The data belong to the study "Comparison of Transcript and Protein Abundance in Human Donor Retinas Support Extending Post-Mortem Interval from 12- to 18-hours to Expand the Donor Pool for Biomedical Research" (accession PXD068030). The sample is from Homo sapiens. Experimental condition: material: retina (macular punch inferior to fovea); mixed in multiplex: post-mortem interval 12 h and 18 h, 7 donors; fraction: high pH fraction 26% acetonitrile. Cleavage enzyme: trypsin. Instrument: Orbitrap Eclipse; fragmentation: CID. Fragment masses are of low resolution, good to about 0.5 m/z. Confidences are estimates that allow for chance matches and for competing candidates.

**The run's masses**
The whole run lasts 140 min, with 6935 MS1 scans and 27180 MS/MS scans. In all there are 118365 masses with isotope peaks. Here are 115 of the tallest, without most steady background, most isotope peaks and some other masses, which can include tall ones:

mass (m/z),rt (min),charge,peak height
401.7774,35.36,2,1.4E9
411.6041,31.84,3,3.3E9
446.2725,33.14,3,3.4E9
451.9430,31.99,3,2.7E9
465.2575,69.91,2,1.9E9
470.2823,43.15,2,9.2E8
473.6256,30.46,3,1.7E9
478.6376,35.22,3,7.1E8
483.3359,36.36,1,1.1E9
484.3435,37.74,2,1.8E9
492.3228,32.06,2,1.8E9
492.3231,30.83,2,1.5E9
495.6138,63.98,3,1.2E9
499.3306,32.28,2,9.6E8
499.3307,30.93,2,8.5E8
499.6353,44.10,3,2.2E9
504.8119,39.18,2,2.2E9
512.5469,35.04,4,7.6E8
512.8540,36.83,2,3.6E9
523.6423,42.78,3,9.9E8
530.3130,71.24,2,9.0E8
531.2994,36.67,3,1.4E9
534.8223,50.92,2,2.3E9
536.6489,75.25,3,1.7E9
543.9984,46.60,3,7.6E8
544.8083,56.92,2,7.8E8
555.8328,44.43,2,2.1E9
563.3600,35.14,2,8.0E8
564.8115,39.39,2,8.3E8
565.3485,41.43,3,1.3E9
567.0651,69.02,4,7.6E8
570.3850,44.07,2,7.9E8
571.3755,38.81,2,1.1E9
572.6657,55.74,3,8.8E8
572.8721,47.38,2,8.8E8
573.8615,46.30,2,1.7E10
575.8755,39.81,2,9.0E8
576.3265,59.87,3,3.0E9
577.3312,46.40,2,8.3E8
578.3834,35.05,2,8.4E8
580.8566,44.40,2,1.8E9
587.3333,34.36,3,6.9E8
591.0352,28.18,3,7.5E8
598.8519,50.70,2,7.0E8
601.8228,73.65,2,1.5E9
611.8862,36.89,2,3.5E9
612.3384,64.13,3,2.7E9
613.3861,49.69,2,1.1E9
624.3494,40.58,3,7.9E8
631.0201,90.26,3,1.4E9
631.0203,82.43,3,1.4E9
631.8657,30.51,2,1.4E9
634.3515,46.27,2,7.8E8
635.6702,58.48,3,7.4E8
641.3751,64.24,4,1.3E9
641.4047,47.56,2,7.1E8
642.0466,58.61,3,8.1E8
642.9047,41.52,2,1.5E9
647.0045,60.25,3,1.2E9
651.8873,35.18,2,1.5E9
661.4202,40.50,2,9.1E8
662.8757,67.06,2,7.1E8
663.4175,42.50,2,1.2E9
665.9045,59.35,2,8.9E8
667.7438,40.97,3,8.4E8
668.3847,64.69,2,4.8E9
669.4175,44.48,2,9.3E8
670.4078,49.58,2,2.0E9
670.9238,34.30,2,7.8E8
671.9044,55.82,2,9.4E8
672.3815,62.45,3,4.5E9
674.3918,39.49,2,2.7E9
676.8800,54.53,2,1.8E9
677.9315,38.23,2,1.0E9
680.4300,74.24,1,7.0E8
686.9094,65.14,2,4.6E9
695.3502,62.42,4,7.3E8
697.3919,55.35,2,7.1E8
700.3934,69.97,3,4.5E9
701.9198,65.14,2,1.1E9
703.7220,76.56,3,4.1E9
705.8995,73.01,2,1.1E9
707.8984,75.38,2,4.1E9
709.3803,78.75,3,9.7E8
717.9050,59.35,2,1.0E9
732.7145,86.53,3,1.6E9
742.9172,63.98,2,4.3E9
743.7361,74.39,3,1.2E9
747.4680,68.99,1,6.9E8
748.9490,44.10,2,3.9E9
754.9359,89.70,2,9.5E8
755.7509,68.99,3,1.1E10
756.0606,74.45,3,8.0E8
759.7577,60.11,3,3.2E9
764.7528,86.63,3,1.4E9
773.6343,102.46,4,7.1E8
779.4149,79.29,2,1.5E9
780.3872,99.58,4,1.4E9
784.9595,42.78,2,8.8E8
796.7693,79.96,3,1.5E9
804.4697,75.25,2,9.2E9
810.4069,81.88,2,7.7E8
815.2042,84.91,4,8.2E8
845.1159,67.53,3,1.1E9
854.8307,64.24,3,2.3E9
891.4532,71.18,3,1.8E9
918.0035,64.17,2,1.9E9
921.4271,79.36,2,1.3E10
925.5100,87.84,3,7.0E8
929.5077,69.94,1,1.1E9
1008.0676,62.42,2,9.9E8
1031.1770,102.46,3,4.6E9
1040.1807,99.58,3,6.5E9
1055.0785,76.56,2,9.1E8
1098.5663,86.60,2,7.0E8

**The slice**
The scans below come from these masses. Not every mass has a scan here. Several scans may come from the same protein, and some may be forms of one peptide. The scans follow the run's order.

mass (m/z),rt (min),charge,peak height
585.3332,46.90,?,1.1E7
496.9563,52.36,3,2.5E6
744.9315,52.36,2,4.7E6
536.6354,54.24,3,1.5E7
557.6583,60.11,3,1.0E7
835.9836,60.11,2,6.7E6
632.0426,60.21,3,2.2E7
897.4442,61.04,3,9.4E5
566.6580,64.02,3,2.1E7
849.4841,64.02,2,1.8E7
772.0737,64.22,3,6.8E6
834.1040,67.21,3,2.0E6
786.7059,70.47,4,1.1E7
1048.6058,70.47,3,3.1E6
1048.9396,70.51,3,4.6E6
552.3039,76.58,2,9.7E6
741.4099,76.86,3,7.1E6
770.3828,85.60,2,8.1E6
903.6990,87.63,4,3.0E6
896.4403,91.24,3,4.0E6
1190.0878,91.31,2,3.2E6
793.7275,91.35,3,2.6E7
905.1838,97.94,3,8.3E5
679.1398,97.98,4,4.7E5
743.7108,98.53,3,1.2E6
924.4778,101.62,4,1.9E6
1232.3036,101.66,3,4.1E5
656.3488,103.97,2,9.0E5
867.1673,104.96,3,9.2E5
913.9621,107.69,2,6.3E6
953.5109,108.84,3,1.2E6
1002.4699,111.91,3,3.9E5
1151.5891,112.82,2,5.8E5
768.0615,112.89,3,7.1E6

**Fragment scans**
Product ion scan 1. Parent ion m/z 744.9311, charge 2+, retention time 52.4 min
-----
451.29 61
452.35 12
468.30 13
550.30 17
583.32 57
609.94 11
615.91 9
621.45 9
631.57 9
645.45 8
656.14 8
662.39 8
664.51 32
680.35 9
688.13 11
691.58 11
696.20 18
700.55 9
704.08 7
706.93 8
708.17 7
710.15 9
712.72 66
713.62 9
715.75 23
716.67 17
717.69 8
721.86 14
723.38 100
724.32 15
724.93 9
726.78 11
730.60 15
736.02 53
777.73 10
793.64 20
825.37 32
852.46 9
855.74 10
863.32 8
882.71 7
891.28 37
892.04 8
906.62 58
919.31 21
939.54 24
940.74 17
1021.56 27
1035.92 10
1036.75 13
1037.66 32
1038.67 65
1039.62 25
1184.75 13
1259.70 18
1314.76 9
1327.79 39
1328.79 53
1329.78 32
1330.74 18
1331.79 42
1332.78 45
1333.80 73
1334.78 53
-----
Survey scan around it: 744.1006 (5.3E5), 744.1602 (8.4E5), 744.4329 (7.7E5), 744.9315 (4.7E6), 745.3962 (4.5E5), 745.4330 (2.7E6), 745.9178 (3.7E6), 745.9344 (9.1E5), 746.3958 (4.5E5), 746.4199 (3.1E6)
Peptide call: [TMTpro]-YDLENVK[TMTpro]
How sure: confident, 99%
Other possibilities: none close
Marked peaks:
1038.67 b6
451.29 y1
906.62 y5
583.32 b2
736.02 precursor-H2O^2
664.51 y3
825.37 b4
1021.56 y6 or b6-NH3
1039.62 b6+i
939.54 b5
793.64 y4
696.20 b3
550.30 y2
468.30 b1
452.35 y1+i

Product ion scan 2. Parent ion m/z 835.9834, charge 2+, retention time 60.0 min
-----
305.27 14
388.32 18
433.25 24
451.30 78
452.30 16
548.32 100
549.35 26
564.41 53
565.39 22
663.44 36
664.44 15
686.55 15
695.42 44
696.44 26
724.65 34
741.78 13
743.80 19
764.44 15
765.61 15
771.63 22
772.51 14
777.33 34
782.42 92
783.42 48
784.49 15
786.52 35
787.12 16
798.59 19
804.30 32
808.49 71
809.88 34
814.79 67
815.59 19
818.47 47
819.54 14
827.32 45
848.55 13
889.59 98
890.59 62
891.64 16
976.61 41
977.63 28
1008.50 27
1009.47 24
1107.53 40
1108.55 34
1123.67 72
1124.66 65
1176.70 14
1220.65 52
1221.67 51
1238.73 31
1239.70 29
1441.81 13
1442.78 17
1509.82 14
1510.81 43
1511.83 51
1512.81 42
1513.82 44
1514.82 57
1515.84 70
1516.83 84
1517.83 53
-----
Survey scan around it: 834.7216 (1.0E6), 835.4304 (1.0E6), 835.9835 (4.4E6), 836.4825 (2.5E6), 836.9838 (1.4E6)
Peptide call: [TMTpro]-QDFSPEVLK[TMTpro]
How sure: confident, 99%
Other possibilities: none close
Marked peaks:
548.32 b2
889.59 y5
782.42 b4
451.30 y1
1123.67 y7
1124.66 y7+i
890.59 y5+i
564.41 y2
1220.65 b8
783.42 b4+i
827.32 precursor-H2O^2
695.42 b3
976.61 y6
1107.53 b7
663.44 y3
1108.55 b7+i
1238.73 y8
1239.70 y8+i
977.63 y6+i
1008.50 b6
549.35 b2+i
696.44 b3+i
433.25 b1
565.39 y2+i
452.30 y1+i
764.44 b4-H2O
664.44 y3+i

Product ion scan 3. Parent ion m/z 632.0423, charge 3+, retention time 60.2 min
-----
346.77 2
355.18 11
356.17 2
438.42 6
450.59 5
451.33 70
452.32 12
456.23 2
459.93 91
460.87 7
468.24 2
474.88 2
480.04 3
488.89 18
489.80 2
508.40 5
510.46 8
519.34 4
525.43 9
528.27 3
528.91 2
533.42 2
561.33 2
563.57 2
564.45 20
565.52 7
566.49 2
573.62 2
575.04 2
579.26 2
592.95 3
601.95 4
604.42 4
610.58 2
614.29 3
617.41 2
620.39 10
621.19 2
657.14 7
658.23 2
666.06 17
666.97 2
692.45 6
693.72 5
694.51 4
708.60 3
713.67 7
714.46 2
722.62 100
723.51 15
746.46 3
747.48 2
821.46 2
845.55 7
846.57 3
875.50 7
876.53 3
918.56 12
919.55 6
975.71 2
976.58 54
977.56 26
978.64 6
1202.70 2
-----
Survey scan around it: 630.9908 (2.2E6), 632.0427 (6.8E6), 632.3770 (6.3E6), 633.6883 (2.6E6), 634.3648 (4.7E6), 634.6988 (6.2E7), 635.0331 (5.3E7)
Peptide call: [TMTpro]-TLLNETPEQIK[TMTpro]
How sure: confident, 99%
Other possibilities: none close
Marked peaks:
722.62 b10^2
459.93 y5^2
451.33 y1
976.58 b6
977.56 b6+i
564.45 y2
488.89 b6^2
666.06 b9^2
918.56 y5
452.32 y1+i
510.46 y6^2
565.52 y2+i
875.50 b5
438.42 b5^2
692.45 y3
919.55 y5+i
604.42 a3
601.95 b8^2
519.34 b2
876.53 b5+i
528.27 b7-H2O^2
746.46 b4
821.46 y4
575.04 y7^2
346.77 y3^2
1202.70 b8

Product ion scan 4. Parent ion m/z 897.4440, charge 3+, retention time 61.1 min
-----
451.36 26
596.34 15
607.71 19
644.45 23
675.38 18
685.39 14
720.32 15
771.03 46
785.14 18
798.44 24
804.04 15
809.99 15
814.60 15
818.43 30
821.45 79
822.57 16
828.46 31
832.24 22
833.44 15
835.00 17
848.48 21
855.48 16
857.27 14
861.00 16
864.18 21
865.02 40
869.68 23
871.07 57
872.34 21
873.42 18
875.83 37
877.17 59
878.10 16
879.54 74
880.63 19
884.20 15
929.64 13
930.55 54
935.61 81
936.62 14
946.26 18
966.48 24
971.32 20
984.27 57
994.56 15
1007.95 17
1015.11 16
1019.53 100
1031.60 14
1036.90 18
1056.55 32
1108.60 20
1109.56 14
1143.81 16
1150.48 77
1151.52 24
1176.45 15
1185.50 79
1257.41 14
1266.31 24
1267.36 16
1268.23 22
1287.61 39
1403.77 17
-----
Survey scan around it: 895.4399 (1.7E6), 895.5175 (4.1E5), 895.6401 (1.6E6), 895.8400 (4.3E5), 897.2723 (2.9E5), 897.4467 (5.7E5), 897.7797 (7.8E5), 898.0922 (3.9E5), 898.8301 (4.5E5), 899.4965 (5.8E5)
Peptide call: [TMTpro]-SSLNDPLC[Carbamidomethyl]LVHPSSETC[Carbamidomethyl]NSIR
How sure: fairly confident, 90%
Other possibilities: none close
Marked peaks:
935.61 y16^2
821.45 b5
1150.48 y10 or y20^2
879.54 y7
771.03 b11^2
1287.61 y11
451.36 a2
966.48 y8
644.45 y11^2
971.32 b15^2
880.63 y7+i
1403.77 b10
822.57 b5+i
1031.60 b7

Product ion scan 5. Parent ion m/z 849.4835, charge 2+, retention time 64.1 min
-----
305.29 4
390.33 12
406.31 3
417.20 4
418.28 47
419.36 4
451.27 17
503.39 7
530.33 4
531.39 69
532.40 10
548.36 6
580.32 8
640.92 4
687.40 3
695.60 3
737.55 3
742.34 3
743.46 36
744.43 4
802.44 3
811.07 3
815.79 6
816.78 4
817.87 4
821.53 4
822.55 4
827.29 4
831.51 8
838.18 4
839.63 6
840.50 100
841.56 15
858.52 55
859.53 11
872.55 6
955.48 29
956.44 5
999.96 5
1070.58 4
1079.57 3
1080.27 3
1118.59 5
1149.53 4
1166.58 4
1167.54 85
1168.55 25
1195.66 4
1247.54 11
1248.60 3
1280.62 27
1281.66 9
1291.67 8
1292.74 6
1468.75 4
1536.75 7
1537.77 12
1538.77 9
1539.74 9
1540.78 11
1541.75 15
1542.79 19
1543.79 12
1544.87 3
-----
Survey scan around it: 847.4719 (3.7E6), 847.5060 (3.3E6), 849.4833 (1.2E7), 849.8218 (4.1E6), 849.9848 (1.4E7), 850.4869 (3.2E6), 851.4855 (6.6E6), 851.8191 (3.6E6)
Peptide call: [TMTpro]-LLPDDPYEK[TMTpro]
How sure: confident, 99%
Other possibilities: none close
Marked peaks:
1167.54 y7
531.39 b2
858.52 b5
418.28 b1
743.46 b4 or y3
955.48 y5 or b6
1280.62 y8
1168.55 y7+i
451.27 y1
390.33 a1
1247.54 b8
859.53 b5+i
532.40 b2+i
1281.66 y8+i
580.32 y2
503.39 a2
1118.59 b7
822.55 y4-H2O
419.36 b1+i
640.92 y8^2
1070.58 y6
1149.53 y7-H2O
1248.60 b8+i

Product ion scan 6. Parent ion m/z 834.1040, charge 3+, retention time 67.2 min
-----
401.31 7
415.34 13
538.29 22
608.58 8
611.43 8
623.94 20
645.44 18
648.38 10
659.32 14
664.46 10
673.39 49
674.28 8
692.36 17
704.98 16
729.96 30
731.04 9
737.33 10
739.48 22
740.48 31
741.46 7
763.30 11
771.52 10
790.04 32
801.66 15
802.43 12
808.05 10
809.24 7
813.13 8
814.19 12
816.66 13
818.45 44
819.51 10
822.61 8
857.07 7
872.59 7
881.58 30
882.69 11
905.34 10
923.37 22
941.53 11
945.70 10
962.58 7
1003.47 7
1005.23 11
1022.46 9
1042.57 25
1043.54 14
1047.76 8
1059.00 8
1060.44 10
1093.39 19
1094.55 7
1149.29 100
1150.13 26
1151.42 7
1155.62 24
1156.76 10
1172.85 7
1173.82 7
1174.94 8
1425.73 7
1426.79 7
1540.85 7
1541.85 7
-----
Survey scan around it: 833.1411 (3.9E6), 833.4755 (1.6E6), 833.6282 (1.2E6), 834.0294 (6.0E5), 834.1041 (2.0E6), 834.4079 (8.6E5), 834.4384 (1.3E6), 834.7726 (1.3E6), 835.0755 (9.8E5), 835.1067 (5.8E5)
Peptide call: [TMTpro]-C[Carbamidomethyl]NLHMN[Deamidated]GNVITSDQPILLR
How sure: fairly confident, 95%
Other possibilities: none close
Marked peaks:
673.39 b9^2
729.96 b10^2
881.58 b13^2
1042.57 y9
1155.62 y10
538.29 b6^2
739.48 y6
623.94 b8^2
692.36 b3
1043.54 y9+i
415.34 b4^2
941.53 y8
945.70 b14^2
1156.76 y10+i
905.34 y16^2
664.46 a3 or b9-H2O^2
611.43 y5
1425.73 y13
1426.79 y13+i
872.59 b13-H2O^2
401.31 y3
1540.85 y14
1541.85 y14+i

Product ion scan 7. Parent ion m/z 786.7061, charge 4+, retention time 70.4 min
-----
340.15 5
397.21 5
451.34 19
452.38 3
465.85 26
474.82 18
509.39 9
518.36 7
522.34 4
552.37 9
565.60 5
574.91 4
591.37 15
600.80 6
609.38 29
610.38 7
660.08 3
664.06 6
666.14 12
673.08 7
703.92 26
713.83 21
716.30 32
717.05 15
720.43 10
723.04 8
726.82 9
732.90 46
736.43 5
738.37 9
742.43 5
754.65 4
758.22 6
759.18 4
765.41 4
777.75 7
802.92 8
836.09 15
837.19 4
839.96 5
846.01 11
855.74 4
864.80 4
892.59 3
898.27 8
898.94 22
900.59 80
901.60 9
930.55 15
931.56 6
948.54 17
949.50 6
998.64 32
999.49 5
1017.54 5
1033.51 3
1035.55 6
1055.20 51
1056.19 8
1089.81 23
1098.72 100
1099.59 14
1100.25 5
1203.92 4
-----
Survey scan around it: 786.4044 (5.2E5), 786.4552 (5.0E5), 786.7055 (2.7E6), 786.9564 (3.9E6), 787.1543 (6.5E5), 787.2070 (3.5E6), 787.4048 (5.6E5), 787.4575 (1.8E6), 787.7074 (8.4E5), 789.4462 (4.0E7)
Peptide call: [TMTpro]-EEPPK[TMTpro]ELPAAEPVLSPLEGTK[TMTpro]
How sure: confident, 99%
Other possibilities: none close
Marked peaks:
1098.72 b15^2
900.59 b11^2
1055.20 b14^2
716.30 b7^2
998.64 b13^2
609.38 y3
1089.81 b15-H2O^2
451.34 y1
474.82 y6^2
948.54 y6
930.55 y6-H2O
836.09 b10^2
591.37 y3-H2O
720.43 y4-H2O
738.37 y4
552.37 y2
610.38 y3+i
518.36 y7^2
673.08 y10^2
949.50 y6+i
1035.55 y7
1017.54 y7-H2O
1203.92 b17^2
574.91 y8^2
452.38 y1+i

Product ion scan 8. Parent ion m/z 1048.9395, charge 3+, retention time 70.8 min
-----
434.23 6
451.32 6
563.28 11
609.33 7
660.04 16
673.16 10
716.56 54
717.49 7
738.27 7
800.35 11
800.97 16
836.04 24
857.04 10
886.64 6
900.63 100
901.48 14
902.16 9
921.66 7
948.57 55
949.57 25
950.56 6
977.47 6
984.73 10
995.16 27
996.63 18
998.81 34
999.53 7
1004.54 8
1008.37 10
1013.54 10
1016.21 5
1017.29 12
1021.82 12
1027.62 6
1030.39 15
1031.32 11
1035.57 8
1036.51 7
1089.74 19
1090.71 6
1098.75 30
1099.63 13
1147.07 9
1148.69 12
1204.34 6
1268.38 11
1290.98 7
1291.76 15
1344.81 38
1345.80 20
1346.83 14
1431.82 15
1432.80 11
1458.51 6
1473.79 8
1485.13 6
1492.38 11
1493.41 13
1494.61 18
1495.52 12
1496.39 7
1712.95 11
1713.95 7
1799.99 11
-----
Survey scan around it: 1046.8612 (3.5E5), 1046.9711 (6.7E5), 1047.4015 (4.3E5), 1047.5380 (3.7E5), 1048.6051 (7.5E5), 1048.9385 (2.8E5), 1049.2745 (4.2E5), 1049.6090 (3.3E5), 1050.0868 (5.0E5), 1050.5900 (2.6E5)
Peptide call: [TMTpro]-EEPPK[TMTpro]ELPAAEPVLSPLEGTK[TMTpro] isolated at M+1
How sure: confident, 99%
Other possibilities: none close
Marked peaks:
900.63 b11^2
948.57 y6
716.56 b7^2
1344.81 y10
998.81 b13^2
1098.75 b15^2
949.57 y6+i
836.04 b10^2
1345.80 y10+i
1089.74 b15-H2O^2
660.04 b6^2
1431.82 b7
1148.69 y8
1712.95 y14
1268.38 b18^2
1432.80 b7+i
563.28 b2
1799.99 b11
857.04 y14^2
673.16 y10^2
1147.07 b16^2
1035.57 y7
1473.79 y11
1713.95 y14+i
609.33 y3
1036.51 y7+i
434.23 b1
451.32 y1

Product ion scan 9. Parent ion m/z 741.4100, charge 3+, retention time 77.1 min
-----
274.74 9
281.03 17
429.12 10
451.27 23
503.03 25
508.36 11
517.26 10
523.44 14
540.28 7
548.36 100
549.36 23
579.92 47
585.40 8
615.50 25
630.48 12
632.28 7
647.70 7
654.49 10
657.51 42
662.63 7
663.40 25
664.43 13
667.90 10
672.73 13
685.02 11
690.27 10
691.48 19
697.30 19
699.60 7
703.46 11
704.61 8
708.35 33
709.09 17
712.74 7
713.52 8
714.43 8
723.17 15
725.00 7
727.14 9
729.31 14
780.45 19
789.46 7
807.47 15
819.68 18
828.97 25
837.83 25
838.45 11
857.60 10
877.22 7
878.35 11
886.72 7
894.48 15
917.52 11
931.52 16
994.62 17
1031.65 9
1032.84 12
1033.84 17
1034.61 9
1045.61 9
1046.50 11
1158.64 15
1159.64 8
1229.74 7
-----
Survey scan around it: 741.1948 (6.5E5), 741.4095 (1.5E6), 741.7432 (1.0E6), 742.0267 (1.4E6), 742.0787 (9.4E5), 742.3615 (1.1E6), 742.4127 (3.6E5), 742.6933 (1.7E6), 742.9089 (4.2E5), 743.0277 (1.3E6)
Peptide call: [TMTpro]-DGLLDLNIAN[Deamidated]AGSDPK[TMTpro]
How sure: fairly confident, 95%
Other possibilities: none close
Marked peaks:
548.36 y2
579.92 b8^2
708.35 b11^2
615.50 b9^2
663.40 y3
828.97 b14-H2O^2
837.83 b14^2
451.27 y1
549.36 y2+i
780.45 b13^2
931.52 b6
1158.64 b8
807.47 y5
664.43 y3+i
878.35 y6
1046.50 y8-H2O
703.46 b4
274.74 y2^2
1045.61 b7
1229.74 b9
699.60 b11-H2O^2
886.72 b15^2
789.46 y5-H2O

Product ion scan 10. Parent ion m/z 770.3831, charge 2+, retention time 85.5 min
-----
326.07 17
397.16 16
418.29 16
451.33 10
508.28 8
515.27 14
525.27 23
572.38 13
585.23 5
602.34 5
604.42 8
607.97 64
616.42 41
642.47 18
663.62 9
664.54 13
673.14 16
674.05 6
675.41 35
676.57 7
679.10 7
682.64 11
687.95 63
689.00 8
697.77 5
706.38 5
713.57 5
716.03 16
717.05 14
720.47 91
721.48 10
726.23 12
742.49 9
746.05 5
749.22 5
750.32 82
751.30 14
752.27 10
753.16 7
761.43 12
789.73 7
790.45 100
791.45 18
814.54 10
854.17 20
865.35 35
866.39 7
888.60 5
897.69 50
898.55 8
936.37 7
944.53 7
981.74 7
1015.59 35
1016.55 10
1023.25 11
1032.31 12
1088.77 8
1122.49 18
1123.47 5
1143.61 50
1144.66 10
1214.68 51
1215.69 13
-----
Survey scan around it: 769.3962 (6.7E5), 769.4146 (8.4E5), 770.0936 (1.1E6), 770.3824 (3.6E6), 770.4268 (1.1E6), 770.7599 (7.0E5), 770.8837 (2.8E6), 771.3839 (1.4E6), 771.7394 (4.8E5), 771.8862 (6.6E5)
Peptide call: [TMTpro]-LWADPGAQAC[Carbamidomethyl]F
How sure: confident, 99%
Other possibilities: none close
Marked peaks:
790.45 b4
750.32 y7
1214.68 b9
1143.61 b8
1015.59 b7
675.41 b3
865.35 y8
525.27 y4
791.45 b4+i
1122.49 y10
326.07 y2
418.29 b1
397.16 y3
751.30 y7+i
1215.69 b9+i
761.43 precursor-H2O^2
1144.66 b8+i
1016.55 b7+i
604.42 b2
676.57 b3+i
944.53 b6
936.37 y9
866.39 y8+i
1123.47 y10+i

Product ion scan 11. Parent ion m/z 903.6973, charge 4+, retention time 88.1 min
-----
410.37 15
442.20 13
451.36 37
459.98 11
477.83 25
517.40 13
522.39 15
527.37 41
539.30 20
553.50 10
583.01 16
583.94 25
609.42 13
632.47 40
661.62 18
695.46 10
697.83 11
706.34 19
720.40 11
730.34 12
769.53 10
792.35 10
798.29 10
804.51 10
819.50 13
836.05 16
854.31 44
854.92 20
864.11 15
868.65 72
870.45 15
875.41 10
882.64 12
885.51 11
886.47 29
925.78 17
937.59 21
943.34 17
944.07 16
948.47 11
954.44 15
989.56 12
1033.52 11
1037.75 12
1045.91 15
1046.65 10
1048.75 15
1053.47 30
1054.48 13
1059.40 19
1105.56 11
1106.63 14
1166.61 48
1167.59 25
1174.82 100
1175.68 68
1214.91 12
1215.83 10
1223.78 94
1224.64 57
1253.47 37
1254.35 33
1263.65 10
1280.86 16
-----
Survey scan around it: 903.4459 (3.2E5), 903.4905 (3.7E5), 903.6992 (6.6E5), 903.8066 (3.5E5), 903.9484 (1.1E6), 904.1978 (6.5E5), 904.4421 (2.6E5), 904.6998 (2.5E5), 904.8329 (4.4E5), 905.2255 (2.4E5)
Peptide call: [TMTpro]-SGSSMEAVLPIM[Oxidation]SQFPEIETC[Carbamidomethyl]VEC[Carbamidomethyl]SAK[TMTpro]
How sure: fairly confident, 90%
Other possibilities: none close
Marked peaks:
1174.82 y17^2
1223.78 y18^2
1166.61 b9
527.37 b8^2
632.47 b10^2
451.36 y1
1053.47 b8
1167.59 b9+i
937.59 y13^2
522.39 y2
864.11 y12^2
954.44 b7
1054.48 b8+i
609.42 y3
1263.65 b10
769.53 y4

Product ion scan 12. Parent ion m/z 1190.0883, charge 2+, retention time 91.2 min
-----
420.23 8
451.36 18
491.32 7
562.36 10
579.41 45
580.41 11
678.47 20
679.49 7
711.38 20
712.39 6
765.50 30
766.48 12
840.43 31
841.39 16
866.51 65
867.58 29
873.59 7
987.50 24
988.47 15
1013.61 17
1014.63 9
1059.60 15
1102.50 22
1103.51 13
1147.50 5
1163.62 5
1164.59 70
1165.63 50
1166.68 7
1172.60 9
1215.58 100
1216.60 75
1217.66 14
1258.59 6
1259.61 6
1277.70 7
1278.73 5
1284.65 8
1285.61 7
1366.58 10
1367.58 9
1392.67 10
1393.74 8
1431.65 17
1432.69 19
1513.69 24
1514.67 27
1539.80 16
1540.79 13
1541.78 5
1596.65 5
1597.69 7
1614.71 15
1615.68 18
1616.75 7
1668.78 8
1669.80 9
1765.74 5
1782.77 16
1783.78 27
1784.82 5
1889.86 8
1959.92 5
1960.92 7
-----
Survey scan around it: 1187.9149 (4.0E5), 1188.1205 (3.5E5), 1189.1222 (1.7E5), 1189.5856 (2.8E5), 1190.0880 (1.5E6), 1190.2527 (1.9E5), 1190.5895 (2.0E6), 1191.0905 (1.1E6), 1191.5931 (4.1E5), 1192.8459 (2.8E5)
Peptide call: [TMTpro]-DAGYEFDIC[Trioxidation]FTSVQK[TMTpro]
How sure: fairly confident, 90%
Other possibilities: none close
Marked peaks:
1215.58 b8
1216.60 b8+i
1164.59 y7
866.51 y5
1165.63 y7+i
579.41 y2
840.43 b5
765.50 y4
867.58 y5+i
1514.67 b10+i
1513.69 b10
987.50 b6
1102.50 b7
711.38 b4
678.47 y3
451.36 y1
1615.68 b11+i
1013.61 y6
1539.80 y10
841.39 b5+i
1782.77 b13-H2O
1614.71 b11
988.47 b6+i
1540.79 y10+i
1103.51 b7+i
766.48 y4+i
580.41 y2+i
1392.67 y9
562.36 y2-NH3
1366.58 b9
1669.80 y11+i
1014.63 y6+i
1367.58 b9+i
1393.74 y9+i
1668.78 y11
420.23 b1
679.49 y3+i
1960.92 y14+i
491.32 b2
1597.69 b11-NH3
1277.70 y8
712.39 b4+i
1596.65 b11-H2O
1959.92 y14
1147.50 y7-NH3
1278.73 y8+i

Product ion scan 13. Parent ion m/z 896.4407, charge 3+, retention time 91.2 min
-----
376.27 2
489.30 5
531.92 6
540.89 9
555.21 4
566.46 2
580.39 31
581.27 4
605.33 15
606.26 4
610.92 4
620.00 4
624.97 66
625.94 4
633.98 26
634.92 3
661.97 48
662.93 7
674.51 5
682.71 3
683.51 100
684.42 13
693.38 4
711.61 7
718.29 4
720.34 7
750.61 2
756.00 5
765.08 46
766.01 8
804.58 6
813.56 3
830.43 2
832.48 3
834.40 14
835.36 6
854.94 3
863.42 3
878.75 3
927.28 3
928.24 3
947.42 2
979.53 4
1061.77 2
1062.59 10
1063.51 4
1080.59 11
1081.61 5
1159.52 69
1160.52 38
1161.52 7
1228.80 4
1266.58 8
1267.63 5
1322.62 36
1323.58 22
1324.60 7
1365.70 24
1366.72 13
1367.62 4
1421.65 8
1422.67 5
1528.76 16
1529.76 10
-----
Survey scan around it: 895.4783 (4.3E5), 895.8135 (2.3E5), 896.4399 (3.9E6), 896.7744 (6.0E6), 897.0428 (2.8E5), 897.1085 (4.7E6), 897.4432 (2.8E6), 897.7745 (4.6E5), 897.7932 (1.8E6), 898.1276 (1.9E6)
Peptide call: [TMTpro]-AIGFGNDTWVYPDINDPEFGR
How sure: confident, 99%
Other possibilities: none close
Marked peaks:
683.51 b10^2
1159.52 y10
661.97 y11^2
765.08 b11^2
1160.52 y10+i
1322.62 y11
580.39 y10^2
633.98 b9^2
1365.70 b10
1323.58 y11+i
1528.76 b11
605.33 y5
834.40 y7
1366.72 b10+i
1080.59 b8
1529.76 b11+i
540.89 b8^2
1421.65 y12
1266.58 b9
720.34 y6
835.36 y7+i
1422.67 y12+i
1267.63 b9+i
756.00 b11-H2O^2
489.30 b2
606.26 y5+i
693.38 b4
1228.80 b19^2
979.53 b7
854.94 y14^2
813.56 b12^2
947.42 y8
376.27 b1

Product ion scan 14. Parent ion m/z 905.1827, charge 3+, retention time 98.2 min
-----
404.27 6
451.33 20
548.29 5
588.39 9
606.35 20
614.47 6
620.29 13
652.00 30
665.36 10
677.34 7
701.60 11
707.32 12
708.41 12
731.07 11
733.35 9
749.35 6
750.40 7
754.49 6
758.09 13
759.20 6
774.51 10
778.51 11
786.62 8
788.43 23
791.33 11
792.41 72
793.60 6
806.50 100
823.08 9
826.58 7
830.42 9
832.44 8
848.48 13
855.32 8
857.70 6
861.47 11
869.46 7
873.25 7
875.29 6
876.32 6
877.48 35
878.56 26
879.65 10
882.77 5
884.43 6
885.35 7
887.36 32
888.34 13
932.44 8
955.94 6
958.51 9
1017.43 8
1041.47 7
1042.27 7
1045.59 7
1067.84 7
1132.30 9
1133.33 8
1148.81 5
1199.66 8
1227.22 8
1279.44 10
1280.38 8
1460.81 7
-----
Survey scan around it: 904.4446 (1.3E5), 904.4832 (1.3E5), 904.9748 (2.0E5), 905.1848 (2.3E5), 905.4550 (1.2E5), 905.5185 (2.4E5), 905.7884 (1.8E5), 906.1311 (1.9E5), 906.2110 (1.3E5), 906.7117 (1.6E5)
Peptide call: [TMTpro]-LIQEQEQELVGALAADLHK[TMTpro]
How sure: fairly confident, 90%
Other possibilities: none close
Marked peaks:
887.36 y5
652.00 b8^2
788.43 b4
451.33 y1
758.09 b10^2
888.34 y5+i
708.41 b9^2
701.60 y3
1132.30 b18^2
588.39 y2
958.51 y6
786.62 b11^2
1199.66 y9
1045.59 b6
1148.81 y18^2

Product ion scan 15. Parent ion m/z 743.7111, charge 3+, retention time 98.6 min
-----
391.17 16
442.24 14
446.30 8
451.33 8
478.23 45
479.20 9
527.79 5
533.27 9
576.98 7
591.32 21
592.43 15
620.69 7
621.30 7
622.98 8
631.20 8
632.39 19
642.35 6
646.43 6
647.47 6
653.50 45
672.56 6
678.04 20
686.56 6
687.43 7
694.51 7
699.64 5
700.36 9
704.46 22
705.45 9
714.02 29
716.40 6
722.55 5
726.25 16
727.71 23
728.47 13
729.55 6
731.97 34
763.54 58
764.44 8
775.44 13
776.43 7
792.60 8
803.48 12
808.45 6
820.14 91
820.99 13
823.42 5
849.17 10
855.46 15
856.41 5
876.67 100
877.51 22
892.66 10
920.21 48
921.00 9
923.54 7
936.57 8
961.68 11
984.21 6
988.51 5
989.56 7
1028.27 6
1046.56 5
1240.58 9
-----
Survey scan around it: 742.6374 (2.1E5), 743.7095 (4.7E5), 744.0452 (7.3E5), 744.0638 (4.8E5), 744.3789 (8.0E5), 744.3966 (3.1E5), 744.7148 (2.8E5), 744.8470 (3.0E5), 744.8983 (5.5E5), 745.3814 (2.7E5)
Peptide call: [TMTpro]-QEFVDMEGWVLLSTDR
How sure: confident, 99%
Other possibilities: none close
Marked peaks:
876.67 b12^2
820.14 b11^2
763.54 b10^2
920.21 b13^2
653.50 y11^2
478.23 y4
714.02 b9^2
704.46 y6
591.32 y5
391.17 y3
803.48 y7
961.68 b14-H2O^2
705.45 y6+i
1240.58 b8
479.20 y4+i
687.43 y6-NH3
923.54 b5
989.56 y8
808.45 b4
1046.56 y9

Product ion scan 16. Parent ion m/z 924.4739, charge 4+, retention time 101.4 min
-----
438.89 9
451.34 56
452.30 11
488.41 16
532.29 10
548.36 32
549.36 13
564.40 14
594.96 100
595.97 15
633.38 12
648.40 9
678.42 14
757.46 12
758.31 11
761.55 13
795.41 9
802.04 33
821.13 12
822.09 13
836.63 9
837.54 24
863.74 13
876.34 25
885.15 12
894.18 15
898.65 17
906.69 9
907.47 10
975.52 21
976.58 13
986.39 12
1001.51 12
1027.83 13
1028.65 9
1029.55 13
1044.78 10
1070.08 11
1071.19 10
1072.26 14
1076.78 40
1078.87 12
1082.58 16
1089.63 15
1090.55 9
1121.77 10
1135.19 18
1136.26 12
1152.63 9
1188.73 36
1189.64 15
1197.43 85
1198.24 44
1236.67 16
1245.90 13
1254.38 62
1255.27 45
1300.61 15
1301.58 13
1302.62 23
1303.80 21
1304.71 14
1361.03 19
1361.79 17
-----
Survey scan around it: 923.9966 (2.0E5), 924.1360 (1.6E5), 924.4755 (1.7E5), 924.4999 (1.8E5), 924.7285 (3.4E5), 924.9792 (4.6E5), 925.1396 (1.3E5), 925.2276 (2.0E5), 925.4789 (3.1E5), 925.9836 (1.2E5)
Peptide call: [TMTpro]-AEQQDVNVNPEITALQTMLAEC[Carbamidomethyl]QENLK[TMTpro]
How sure: confident, 99%
Other possibilities: none close
Marked peaks:
594.96 b8^2
1197.43 y18^2
1254.38 y19^2
451.34 y1
1188.73 b8
548.36 y6^2
876.34 b5
1302.62 b9
975.52 b6
1361.03 y21^2
898.65 b14-H2O^2
1089.63 b7
1300.61 b21^2
1189.64 b8+i
564.40 y2
678.42 y3
976.58 b6+i
761.55 b4
1027.83 y15^2
885.15 y12^2
821.13 y11^2
1078.87 b17^2
633.38 b3
452.30 y1+i
907.47 b14^2
1090.55 b7+i
648.40 y8^2

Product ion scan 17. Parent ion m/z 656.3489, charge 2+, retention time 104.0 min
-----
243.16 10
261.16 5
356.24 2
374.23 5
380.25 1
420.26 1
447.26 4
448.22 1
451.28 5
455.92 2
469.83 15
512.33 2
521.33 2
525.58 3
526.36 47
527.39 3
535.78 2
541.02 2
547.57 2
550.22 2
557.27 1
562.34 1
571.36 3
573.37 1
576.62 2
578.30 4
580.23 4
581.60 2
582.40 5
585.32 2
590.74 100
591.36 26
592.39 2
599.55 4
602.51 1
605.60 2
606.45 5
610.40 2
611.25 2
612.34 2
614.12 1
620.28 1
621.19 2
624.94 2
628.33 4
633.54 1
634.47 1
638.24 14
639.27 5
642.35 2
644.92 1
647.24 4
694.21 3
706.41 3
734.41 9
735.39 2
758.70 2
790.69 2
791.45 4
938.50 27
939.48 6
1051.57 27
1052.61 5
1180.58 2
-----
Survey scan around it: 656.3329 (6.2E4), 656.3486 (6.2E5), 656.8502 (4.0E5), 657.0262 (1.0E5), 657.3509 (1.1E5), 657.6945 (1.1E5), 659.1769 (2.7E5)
Peptide call: [TMTpro]-DWQGFLEL
How sure: confident, 99%
Other possibilities: none close
Marked peaks:
938.50 b5
1051.57 b6
243.16 y2-H2O
734.41 b3
939.48 b5+i
374.23 y3
606.45 b2
1052.61 b6+i
261.16 y2
791.45 b4
356.24 y3-H2O
1180.58 b7
735.39 b3+i

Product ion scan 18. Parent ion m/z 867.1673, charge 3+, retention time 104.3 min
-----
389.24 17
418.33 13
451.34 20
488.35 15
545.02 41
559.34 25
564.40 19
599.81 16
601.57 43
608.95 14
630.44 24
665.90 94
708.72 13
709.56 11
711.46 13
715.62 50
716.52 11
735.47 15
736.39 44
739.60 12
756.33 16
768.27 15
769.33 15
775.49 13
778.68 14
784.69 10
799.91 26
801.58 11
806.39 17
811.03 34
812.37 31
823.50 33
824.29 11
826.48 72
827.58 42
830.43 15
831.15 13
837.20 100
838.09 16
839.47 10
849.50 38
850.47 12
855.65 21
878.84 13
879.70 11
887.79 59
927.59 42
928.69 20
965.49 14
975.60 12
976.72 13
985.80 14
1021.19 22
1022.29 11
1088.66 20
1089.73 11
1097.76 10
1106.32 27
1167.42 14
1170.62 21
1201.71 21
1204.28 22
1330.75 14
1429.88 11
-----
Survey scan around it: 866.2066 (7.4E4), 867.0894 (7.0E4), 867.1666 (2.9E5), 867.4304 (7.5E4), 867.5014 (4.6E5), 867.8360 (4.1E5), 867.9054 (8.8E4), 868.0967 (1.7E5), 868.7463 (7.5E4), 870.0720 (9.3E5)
Peptide call: [TMTpro]-LVSEELLLEVNETPVAGLTIR
How sure: confident, 99%
Other possibilities: none close
Marked peaks:
837.20 b12^2
665.90 b9^2
826.48 y8
887.79 b13^2
715.62 b10^2
601.57 b8^2
827.58 y8+i
927.59 y9
545.02 b7^2
1106.32 b18^2
559.34 y5
630.44 y6
1204.28 b20-H2O^2
1021.19 b16^2
1170.62 y11
1201.71 b8
1088.66 b7
928.69 y9+i
389.24 y3
756.33 y14^2
985.80 b15^2
1330.75 b9
711.46 y7-H2O
418.33 b1
976.72 b15-H2O^2
975.60 b6
1429.88 b10
1089.73 b7+i

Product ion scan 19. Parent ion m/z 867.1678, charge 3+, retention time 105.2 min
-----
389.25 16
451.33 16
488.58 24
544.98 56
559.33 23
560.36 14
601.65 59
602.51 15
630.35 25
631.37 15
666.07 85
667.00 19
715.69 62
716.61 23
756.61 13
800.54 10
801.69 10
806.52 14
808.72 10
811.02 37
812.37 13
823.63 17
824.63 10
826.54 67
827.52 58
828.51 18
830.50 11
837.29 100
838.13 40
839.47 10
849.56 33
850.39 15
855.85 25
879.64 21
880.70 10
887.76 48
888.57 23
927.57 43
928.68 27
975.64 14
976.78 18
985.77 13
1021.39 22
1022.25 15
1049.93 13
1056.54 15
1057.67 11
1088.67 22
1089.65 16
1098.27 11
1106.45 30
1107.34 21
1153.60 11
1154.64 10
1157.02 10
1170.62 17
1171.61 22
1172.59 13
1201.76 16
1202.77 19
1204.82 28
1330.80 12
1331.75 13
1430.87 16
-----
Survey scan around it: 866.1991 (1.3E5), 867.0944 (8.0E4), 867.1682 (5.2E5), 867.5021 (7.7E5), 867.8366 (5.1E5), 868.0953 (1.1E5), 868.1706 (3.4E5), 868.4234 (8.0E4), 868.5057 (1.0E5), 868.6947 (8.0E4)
The same precursor as scan 18. The peaks in common include that scan's b18^2, y3, y5, y6, y8, y9, y11 and y14^2.
Peptide call: [TMTpro]-LVSEELLLEVNETPVAGLTIR
How sure: confident, 99%
Other possibilities: none close
Marked peaks:
837.29 b12^2
666.07 b9^2
826.54 y8
715.69 b10^2
544.98 b7^2
887.76 b13^2
927.57 y9
1106.45 b18^2
928.68 y9+i
630.35 y6
559.33 y5
1088.67 b7
1021.39 b16^2
976.78 b15-H2O^2
1170.62 y11
1201.76 b8
389.25 y3
1089.65 b7+i
1056.54 y10
975.64 b6
985.77 b15^2
1049.93 b17^2
756.61 y14^2
1330.80 b9
1153.60 y11-NH3
1057.67 y10+i
1154.64 y11-NH3+i

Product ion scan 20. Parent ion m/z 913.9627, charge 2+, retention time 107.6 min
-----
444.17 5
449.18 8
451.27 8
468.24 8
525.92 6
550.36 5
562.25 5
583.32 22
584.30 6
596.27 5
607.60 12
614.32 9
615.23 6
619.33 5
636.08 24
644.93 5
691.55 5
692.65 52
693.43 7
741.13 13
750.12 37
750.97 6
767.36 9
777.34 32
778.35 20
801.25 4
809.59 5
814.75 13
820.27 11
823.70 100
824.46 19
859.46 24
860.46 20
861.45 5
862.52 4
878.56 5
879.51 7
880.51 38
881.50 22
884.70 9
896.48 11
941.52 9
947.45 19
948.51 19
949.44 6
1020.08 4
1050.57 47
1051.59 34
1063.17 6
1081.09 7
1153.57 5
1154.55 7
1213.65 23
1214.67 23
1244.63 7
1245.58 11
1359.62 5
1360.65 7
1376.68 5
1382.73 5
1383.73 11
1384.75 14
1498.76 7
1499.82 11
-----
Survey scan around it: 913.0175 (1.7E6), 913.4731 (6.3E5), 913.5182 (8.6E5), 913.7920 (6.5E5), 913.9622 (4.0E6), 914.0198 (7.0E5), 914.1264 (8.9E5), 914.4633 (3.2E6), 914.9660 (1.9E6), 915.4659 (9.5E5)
Peptide call: [TMTpro]-YDPSIGIYGLDFY
How sure: confident, 99%
Other possibilities: none close
Marked peaks:
1050.57 b7
880.51 b5
1051.59 b7+i
777.34 y6
1213.65 b8
583.32 b2
881.50 b5+i
778.35 y6+i
947.45 y8
1383.73 b10
767.36 b4
614.32 y5
468.24 b1
1244.63 y11
1498.76 b11
584.30 b2+i
1359.62 y12
596.27 y5-H2O
444.17 y3

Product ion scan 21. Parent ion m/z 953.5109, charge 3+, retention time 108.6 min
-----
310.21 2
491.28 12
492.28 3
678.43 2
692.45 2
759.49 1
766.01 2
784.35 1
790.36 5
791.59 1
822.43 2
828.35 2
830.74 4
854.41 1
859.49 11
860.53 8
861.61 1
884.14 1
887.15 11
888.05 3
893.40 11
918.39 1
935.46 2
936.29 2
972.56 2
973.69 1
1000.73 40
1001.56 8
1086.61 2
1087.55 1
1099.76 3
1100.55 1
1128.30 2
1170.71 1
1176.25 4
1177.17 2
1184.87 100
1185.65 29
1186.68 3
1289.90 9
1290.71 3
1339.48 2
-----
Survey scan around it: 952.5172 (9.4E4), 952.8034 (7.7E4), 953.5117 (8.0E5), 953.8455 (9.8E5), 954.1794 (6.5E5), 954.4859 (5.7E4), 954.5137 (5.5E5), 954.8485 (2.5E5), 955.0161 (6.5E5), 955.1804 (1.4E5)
Peptide call: [TMTpro]-HLEGLSEEAIM[Oxidation]ELNLPTGIPIVY
How sure: confident, 99%
Other possibilities: none close
Marked peaks:
1184.87 b19^2
1000.73 b15^2
491.28 y4
859.49 y8
887.15 b13^2
1289.90 b21^2
830.74 b12^2
1099.76 b17^2
492.28 y4+i
1128.30 b18^2

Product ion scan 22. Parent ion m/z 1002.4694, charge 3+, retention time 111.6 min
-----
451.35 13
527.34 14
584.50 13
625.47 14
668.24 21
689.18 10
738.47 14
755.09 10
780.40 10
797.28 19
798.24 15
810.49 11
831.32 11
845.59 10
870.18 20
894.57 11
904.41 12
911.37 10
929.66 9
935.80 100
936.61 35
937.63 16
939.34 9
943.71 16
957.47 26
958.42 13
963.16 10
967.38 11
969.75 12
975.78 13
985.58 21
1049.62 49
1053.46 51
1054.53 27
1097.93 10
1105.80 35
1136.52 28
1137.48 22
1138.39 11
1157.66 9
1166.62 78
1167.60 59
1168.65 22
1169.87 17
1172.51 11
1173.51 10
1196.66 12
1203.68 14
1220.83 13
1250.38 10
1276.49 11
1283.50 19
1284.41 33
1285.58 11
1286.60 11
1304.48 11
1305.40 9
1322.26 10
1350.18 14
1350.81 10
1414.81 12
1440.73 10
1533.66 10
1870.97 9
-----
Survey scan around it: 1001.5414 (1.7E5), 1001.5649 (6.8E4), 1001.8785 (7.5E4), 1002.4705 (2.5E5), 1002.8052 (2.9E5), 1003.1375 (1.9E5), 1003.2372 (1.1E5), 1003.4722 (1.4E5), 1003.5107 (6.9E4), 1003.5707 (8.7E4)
Peptide call: [TMTpro]-SGSSMEAVLPIMSQFPEIETC[Carbamidomethyl]VEC[Carbamidomethyl]
How sure: fairly confident, 90%
Other possibilities: none close
Marked peaks:
935.80 b15^2
1166.62 b9
1167.60 b9+i
1053.46 b8
1136.52 y9
1054.53 b8+i
1137.48 y9+i
668.24 y5
797.28 y6
1283.50 y10

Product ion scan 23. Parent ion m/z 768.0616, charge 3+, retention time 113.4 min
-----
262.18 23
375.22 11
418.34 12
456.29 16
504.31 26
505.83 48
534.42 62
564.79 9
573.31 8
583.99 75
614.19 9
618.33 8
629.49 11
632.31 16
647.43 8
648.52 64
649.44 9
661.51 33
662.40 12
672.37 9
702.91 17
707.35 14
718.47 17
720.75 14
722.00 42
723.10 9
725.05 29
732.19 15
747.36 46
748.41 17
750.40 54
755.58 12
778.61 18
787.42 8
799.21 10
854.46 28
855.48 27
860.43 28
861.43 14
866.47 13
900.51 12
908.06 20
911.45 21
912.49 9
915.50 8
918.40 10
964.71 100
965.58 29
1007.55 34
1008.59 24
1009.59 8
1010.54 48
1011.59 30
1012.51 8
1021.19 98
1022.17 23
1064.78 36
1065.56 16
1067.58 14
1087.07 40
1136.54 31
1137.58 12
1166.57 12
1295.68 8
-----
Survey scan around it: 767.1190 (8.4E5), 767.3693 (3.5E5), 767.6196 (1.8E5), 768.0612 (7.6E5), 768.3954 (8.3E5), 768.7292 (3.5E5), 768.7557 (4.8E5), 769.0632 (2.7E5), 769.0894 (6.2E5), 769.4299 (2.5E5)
Peptide call: [TMTpro]-MAEAFGVGVEFIDQELSR
How sure: confident, 99%
Other possibilities: none close
Marked peaks:
964.71 b15^2
1021.19 b16^2
583.99 b9^2
648.52 b10^2
534.42 b8^2
1010.54 b7
505.83 b7^2
747.36 y6
722.00 b11^2
1064.78 b17^2
1007.55 y8
1136.54 y9
1011.59 b7+i
725.05 y13^2
860.43 y7
854.46 b5
504.31 y4
1008.59 y8+i
262.18 y2
911.45 b6
778.61 b12^2
748.41 y6+i
632.31 y5
707.35 b4
1067.58 b8
861.43 y7+i
1166.57 b9
1137.58 y9+i
375.22 y3
912.49 b6+i
1295.68 b10
618.33 y10^2 or b3-H2O

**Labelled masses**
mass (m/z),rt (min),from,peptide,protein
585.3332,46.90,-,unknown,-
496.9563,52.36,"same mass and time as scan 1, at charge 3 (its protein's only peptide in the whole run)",[TMTpro]-YDLENVK[TMTpro],CASZ1 (rests on one peptide)
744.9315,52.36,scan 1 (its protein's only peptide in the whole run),[TMTpro]-YDLENVK[TMTpro],CASZ1 (rests on one peptide)
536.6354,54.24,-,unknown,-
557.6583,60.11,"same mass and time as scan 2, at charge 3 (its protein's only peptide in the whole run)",[TMTpro]-QDFSPEVLK[TMTpro],RAB3GAP2 (rests on one peptide)
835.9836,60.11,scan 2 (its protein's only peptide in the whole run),[TMTpro]-QDFSPEVLK[TMTpro],RAB3GAP2 (rests on one peptide)
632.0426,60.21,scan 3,[TMTpro]-TLLNETPEQIK[TMTpro],PROM1
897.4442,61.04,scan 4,[TMTpro]-SSLNDPLC[Carbamidomethyl]LVHPSSETC[Carbamidomethyl]NSIR,PROM1
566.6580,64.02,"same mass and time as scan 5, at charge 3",[TMTpro]-LLPDDPYEK[TMTpro],GSTO1
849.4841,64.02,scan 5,[TMTpro]-LLPDDPYEK[TMTpro],GSTO1
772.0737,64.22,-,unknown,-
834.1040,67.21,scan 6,[TMTpro]-C[Carbamidomethyl]NLHMN[Deamidated]GNVITSDQPILLR,POLDIP3
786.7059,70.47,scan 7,[TMTpro]-EEPPK[TMTpro]ELPAAEPVLSPLEGTK[TMTpro],POLDIP3
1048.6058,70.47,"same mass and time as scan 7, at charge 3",[TMTpro]-EEPPK[TMTpro]ELPAAEPVLSPLEGTK[TMTpro],POLDIP3
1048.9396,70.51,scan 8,[TMTpro]-EEPPK[TMTpro]ELPAAEPVLSPLEGTK[TMTpro] isolated at M+1,POLDIP3
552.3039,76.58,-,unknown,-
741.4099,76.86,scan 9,[TMTpro]-DGLLDLNIAN[Deamidated]AGSDPK[TMTpro],CNGA1
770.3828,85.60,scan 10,[TMTpro]-LWADPGAQAC[Carbamidomethyl]F,GNAZ
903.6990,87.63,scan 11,[TMTpro]-SGSSMEAVLPIM[Oxidation]SQFPEIETC[Carbamidomethyl]VEC[Carbamidomethyl]SAK[TMTpro],RHOT2
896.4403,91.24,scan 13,[TMTpro]-AIGFGNDTWVYPDINDPEFGR,CNGA1
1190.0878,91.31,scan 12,[TMTpro]-DAGYEFDIC[Trioxidation]FTSVQK[TMTpro],PGAM1
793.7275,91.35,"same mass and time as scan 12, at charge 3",[TMTpro]-DAGYEFDIC[Trioxidation]FTSVQK[TMTpro],PGAM1
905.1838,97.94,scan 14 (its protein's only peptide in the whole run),[TMTpro]-LIQEQEQELVGALAADLHK[TMTpro],ALDH3A1 (rests on one peptide)
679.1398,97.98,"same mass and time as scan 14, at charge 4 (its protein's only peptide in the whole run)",[TMTpro]-LIQEQEQELVGALAADLHK[TMTpro],ALDH3A1 (rests on one peptide)
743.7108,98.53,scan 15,[TMTpro]-QEFVDMEGWVLLSTDR,LAMA5
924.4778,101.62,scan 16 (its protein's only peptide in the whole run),[TMTpro]-AEQQDVNVNPEITALQTMLAEC[Carbamidomethyl]QENLK[TMTpro],CEP44 (rests on one peptide)
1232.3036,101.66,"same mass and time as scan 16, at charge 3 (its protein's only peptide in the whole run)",[TMTpro]-AEQQDVNVNPEITALQTMLAEC[Carbamidomethyl]QENLK[TMTpro],CEP44 (rests on one peptide)
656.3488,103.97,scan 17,[TMTpro]-DWQGFLEL,GSTO1
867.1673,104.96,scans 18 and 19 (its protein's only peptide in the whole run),[TMTpro]-LVSEELLLEVNETPVAGLTIR,MAGI2 (rests on one peptide)
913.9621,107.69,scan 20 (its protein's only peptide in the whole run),[TMTpro]-YDPSIGIYGLDFY,RPL11 (rests on one peptide)
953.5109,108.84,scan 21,[TMTpro]-HLEGLSEEAIM[Oxidation]ELNLPTGIPIVY,PGAM1
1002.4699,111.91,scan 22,[TMTpro]-SGSSMEAVLPIMSQFPEIETC[Carbamidomethyl]VEC[Carbamidomethyl],RHOT2
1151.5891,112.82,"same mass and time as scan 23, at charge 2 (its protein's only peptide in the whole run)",[TMTpro]-MAEAFGVGVEFIDQELSR,PSMD6 (rests on one peptide)
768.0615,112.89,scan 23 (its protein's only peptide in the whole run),[TMTpro]-MAEAFGVGVEFIDQELSR,PSMD6 (rests on one peptide)

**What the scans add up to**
- Scans 3 and 4: 2 peptides of Prominin-1 (PROM1, O43490). These scans cover residues 203-213 and 300-320 of its 865 residues.
- Scans 5 and 17: 2 peptides of Glutathione S-transferase omega-1 (GSTO1, P78417). These scans cover residues 102-110 and 221-228 of its 241 residues.
- Scans 6, 7 and 8: 2 peptides of Polymerase delta-interacting protein 3 (POLDIP3, Q9BY77). These scans cover residues 261-281 and 346-364 of its 421 residues.
- Scans 9 and 13: 2 peptides of Cyclic nucleotide-gated channel alpha-1 (CNGA1, P29973). These scans cover residues 320-340 and 602-617 of its 686 residues.
- Scans 11 and 22: 2 peptides of Mitochondrial Rho GTPase 2 (RHOT2, Q8IXI1). These scans cover residues 124-150 of its 618 residues.
- Scans 12 and 21: 2 peptides of Phosphoglycerate mutase 1 (PGAM1, P18669). These scans cover residues 47-61 and 196-218 of its 254 residues.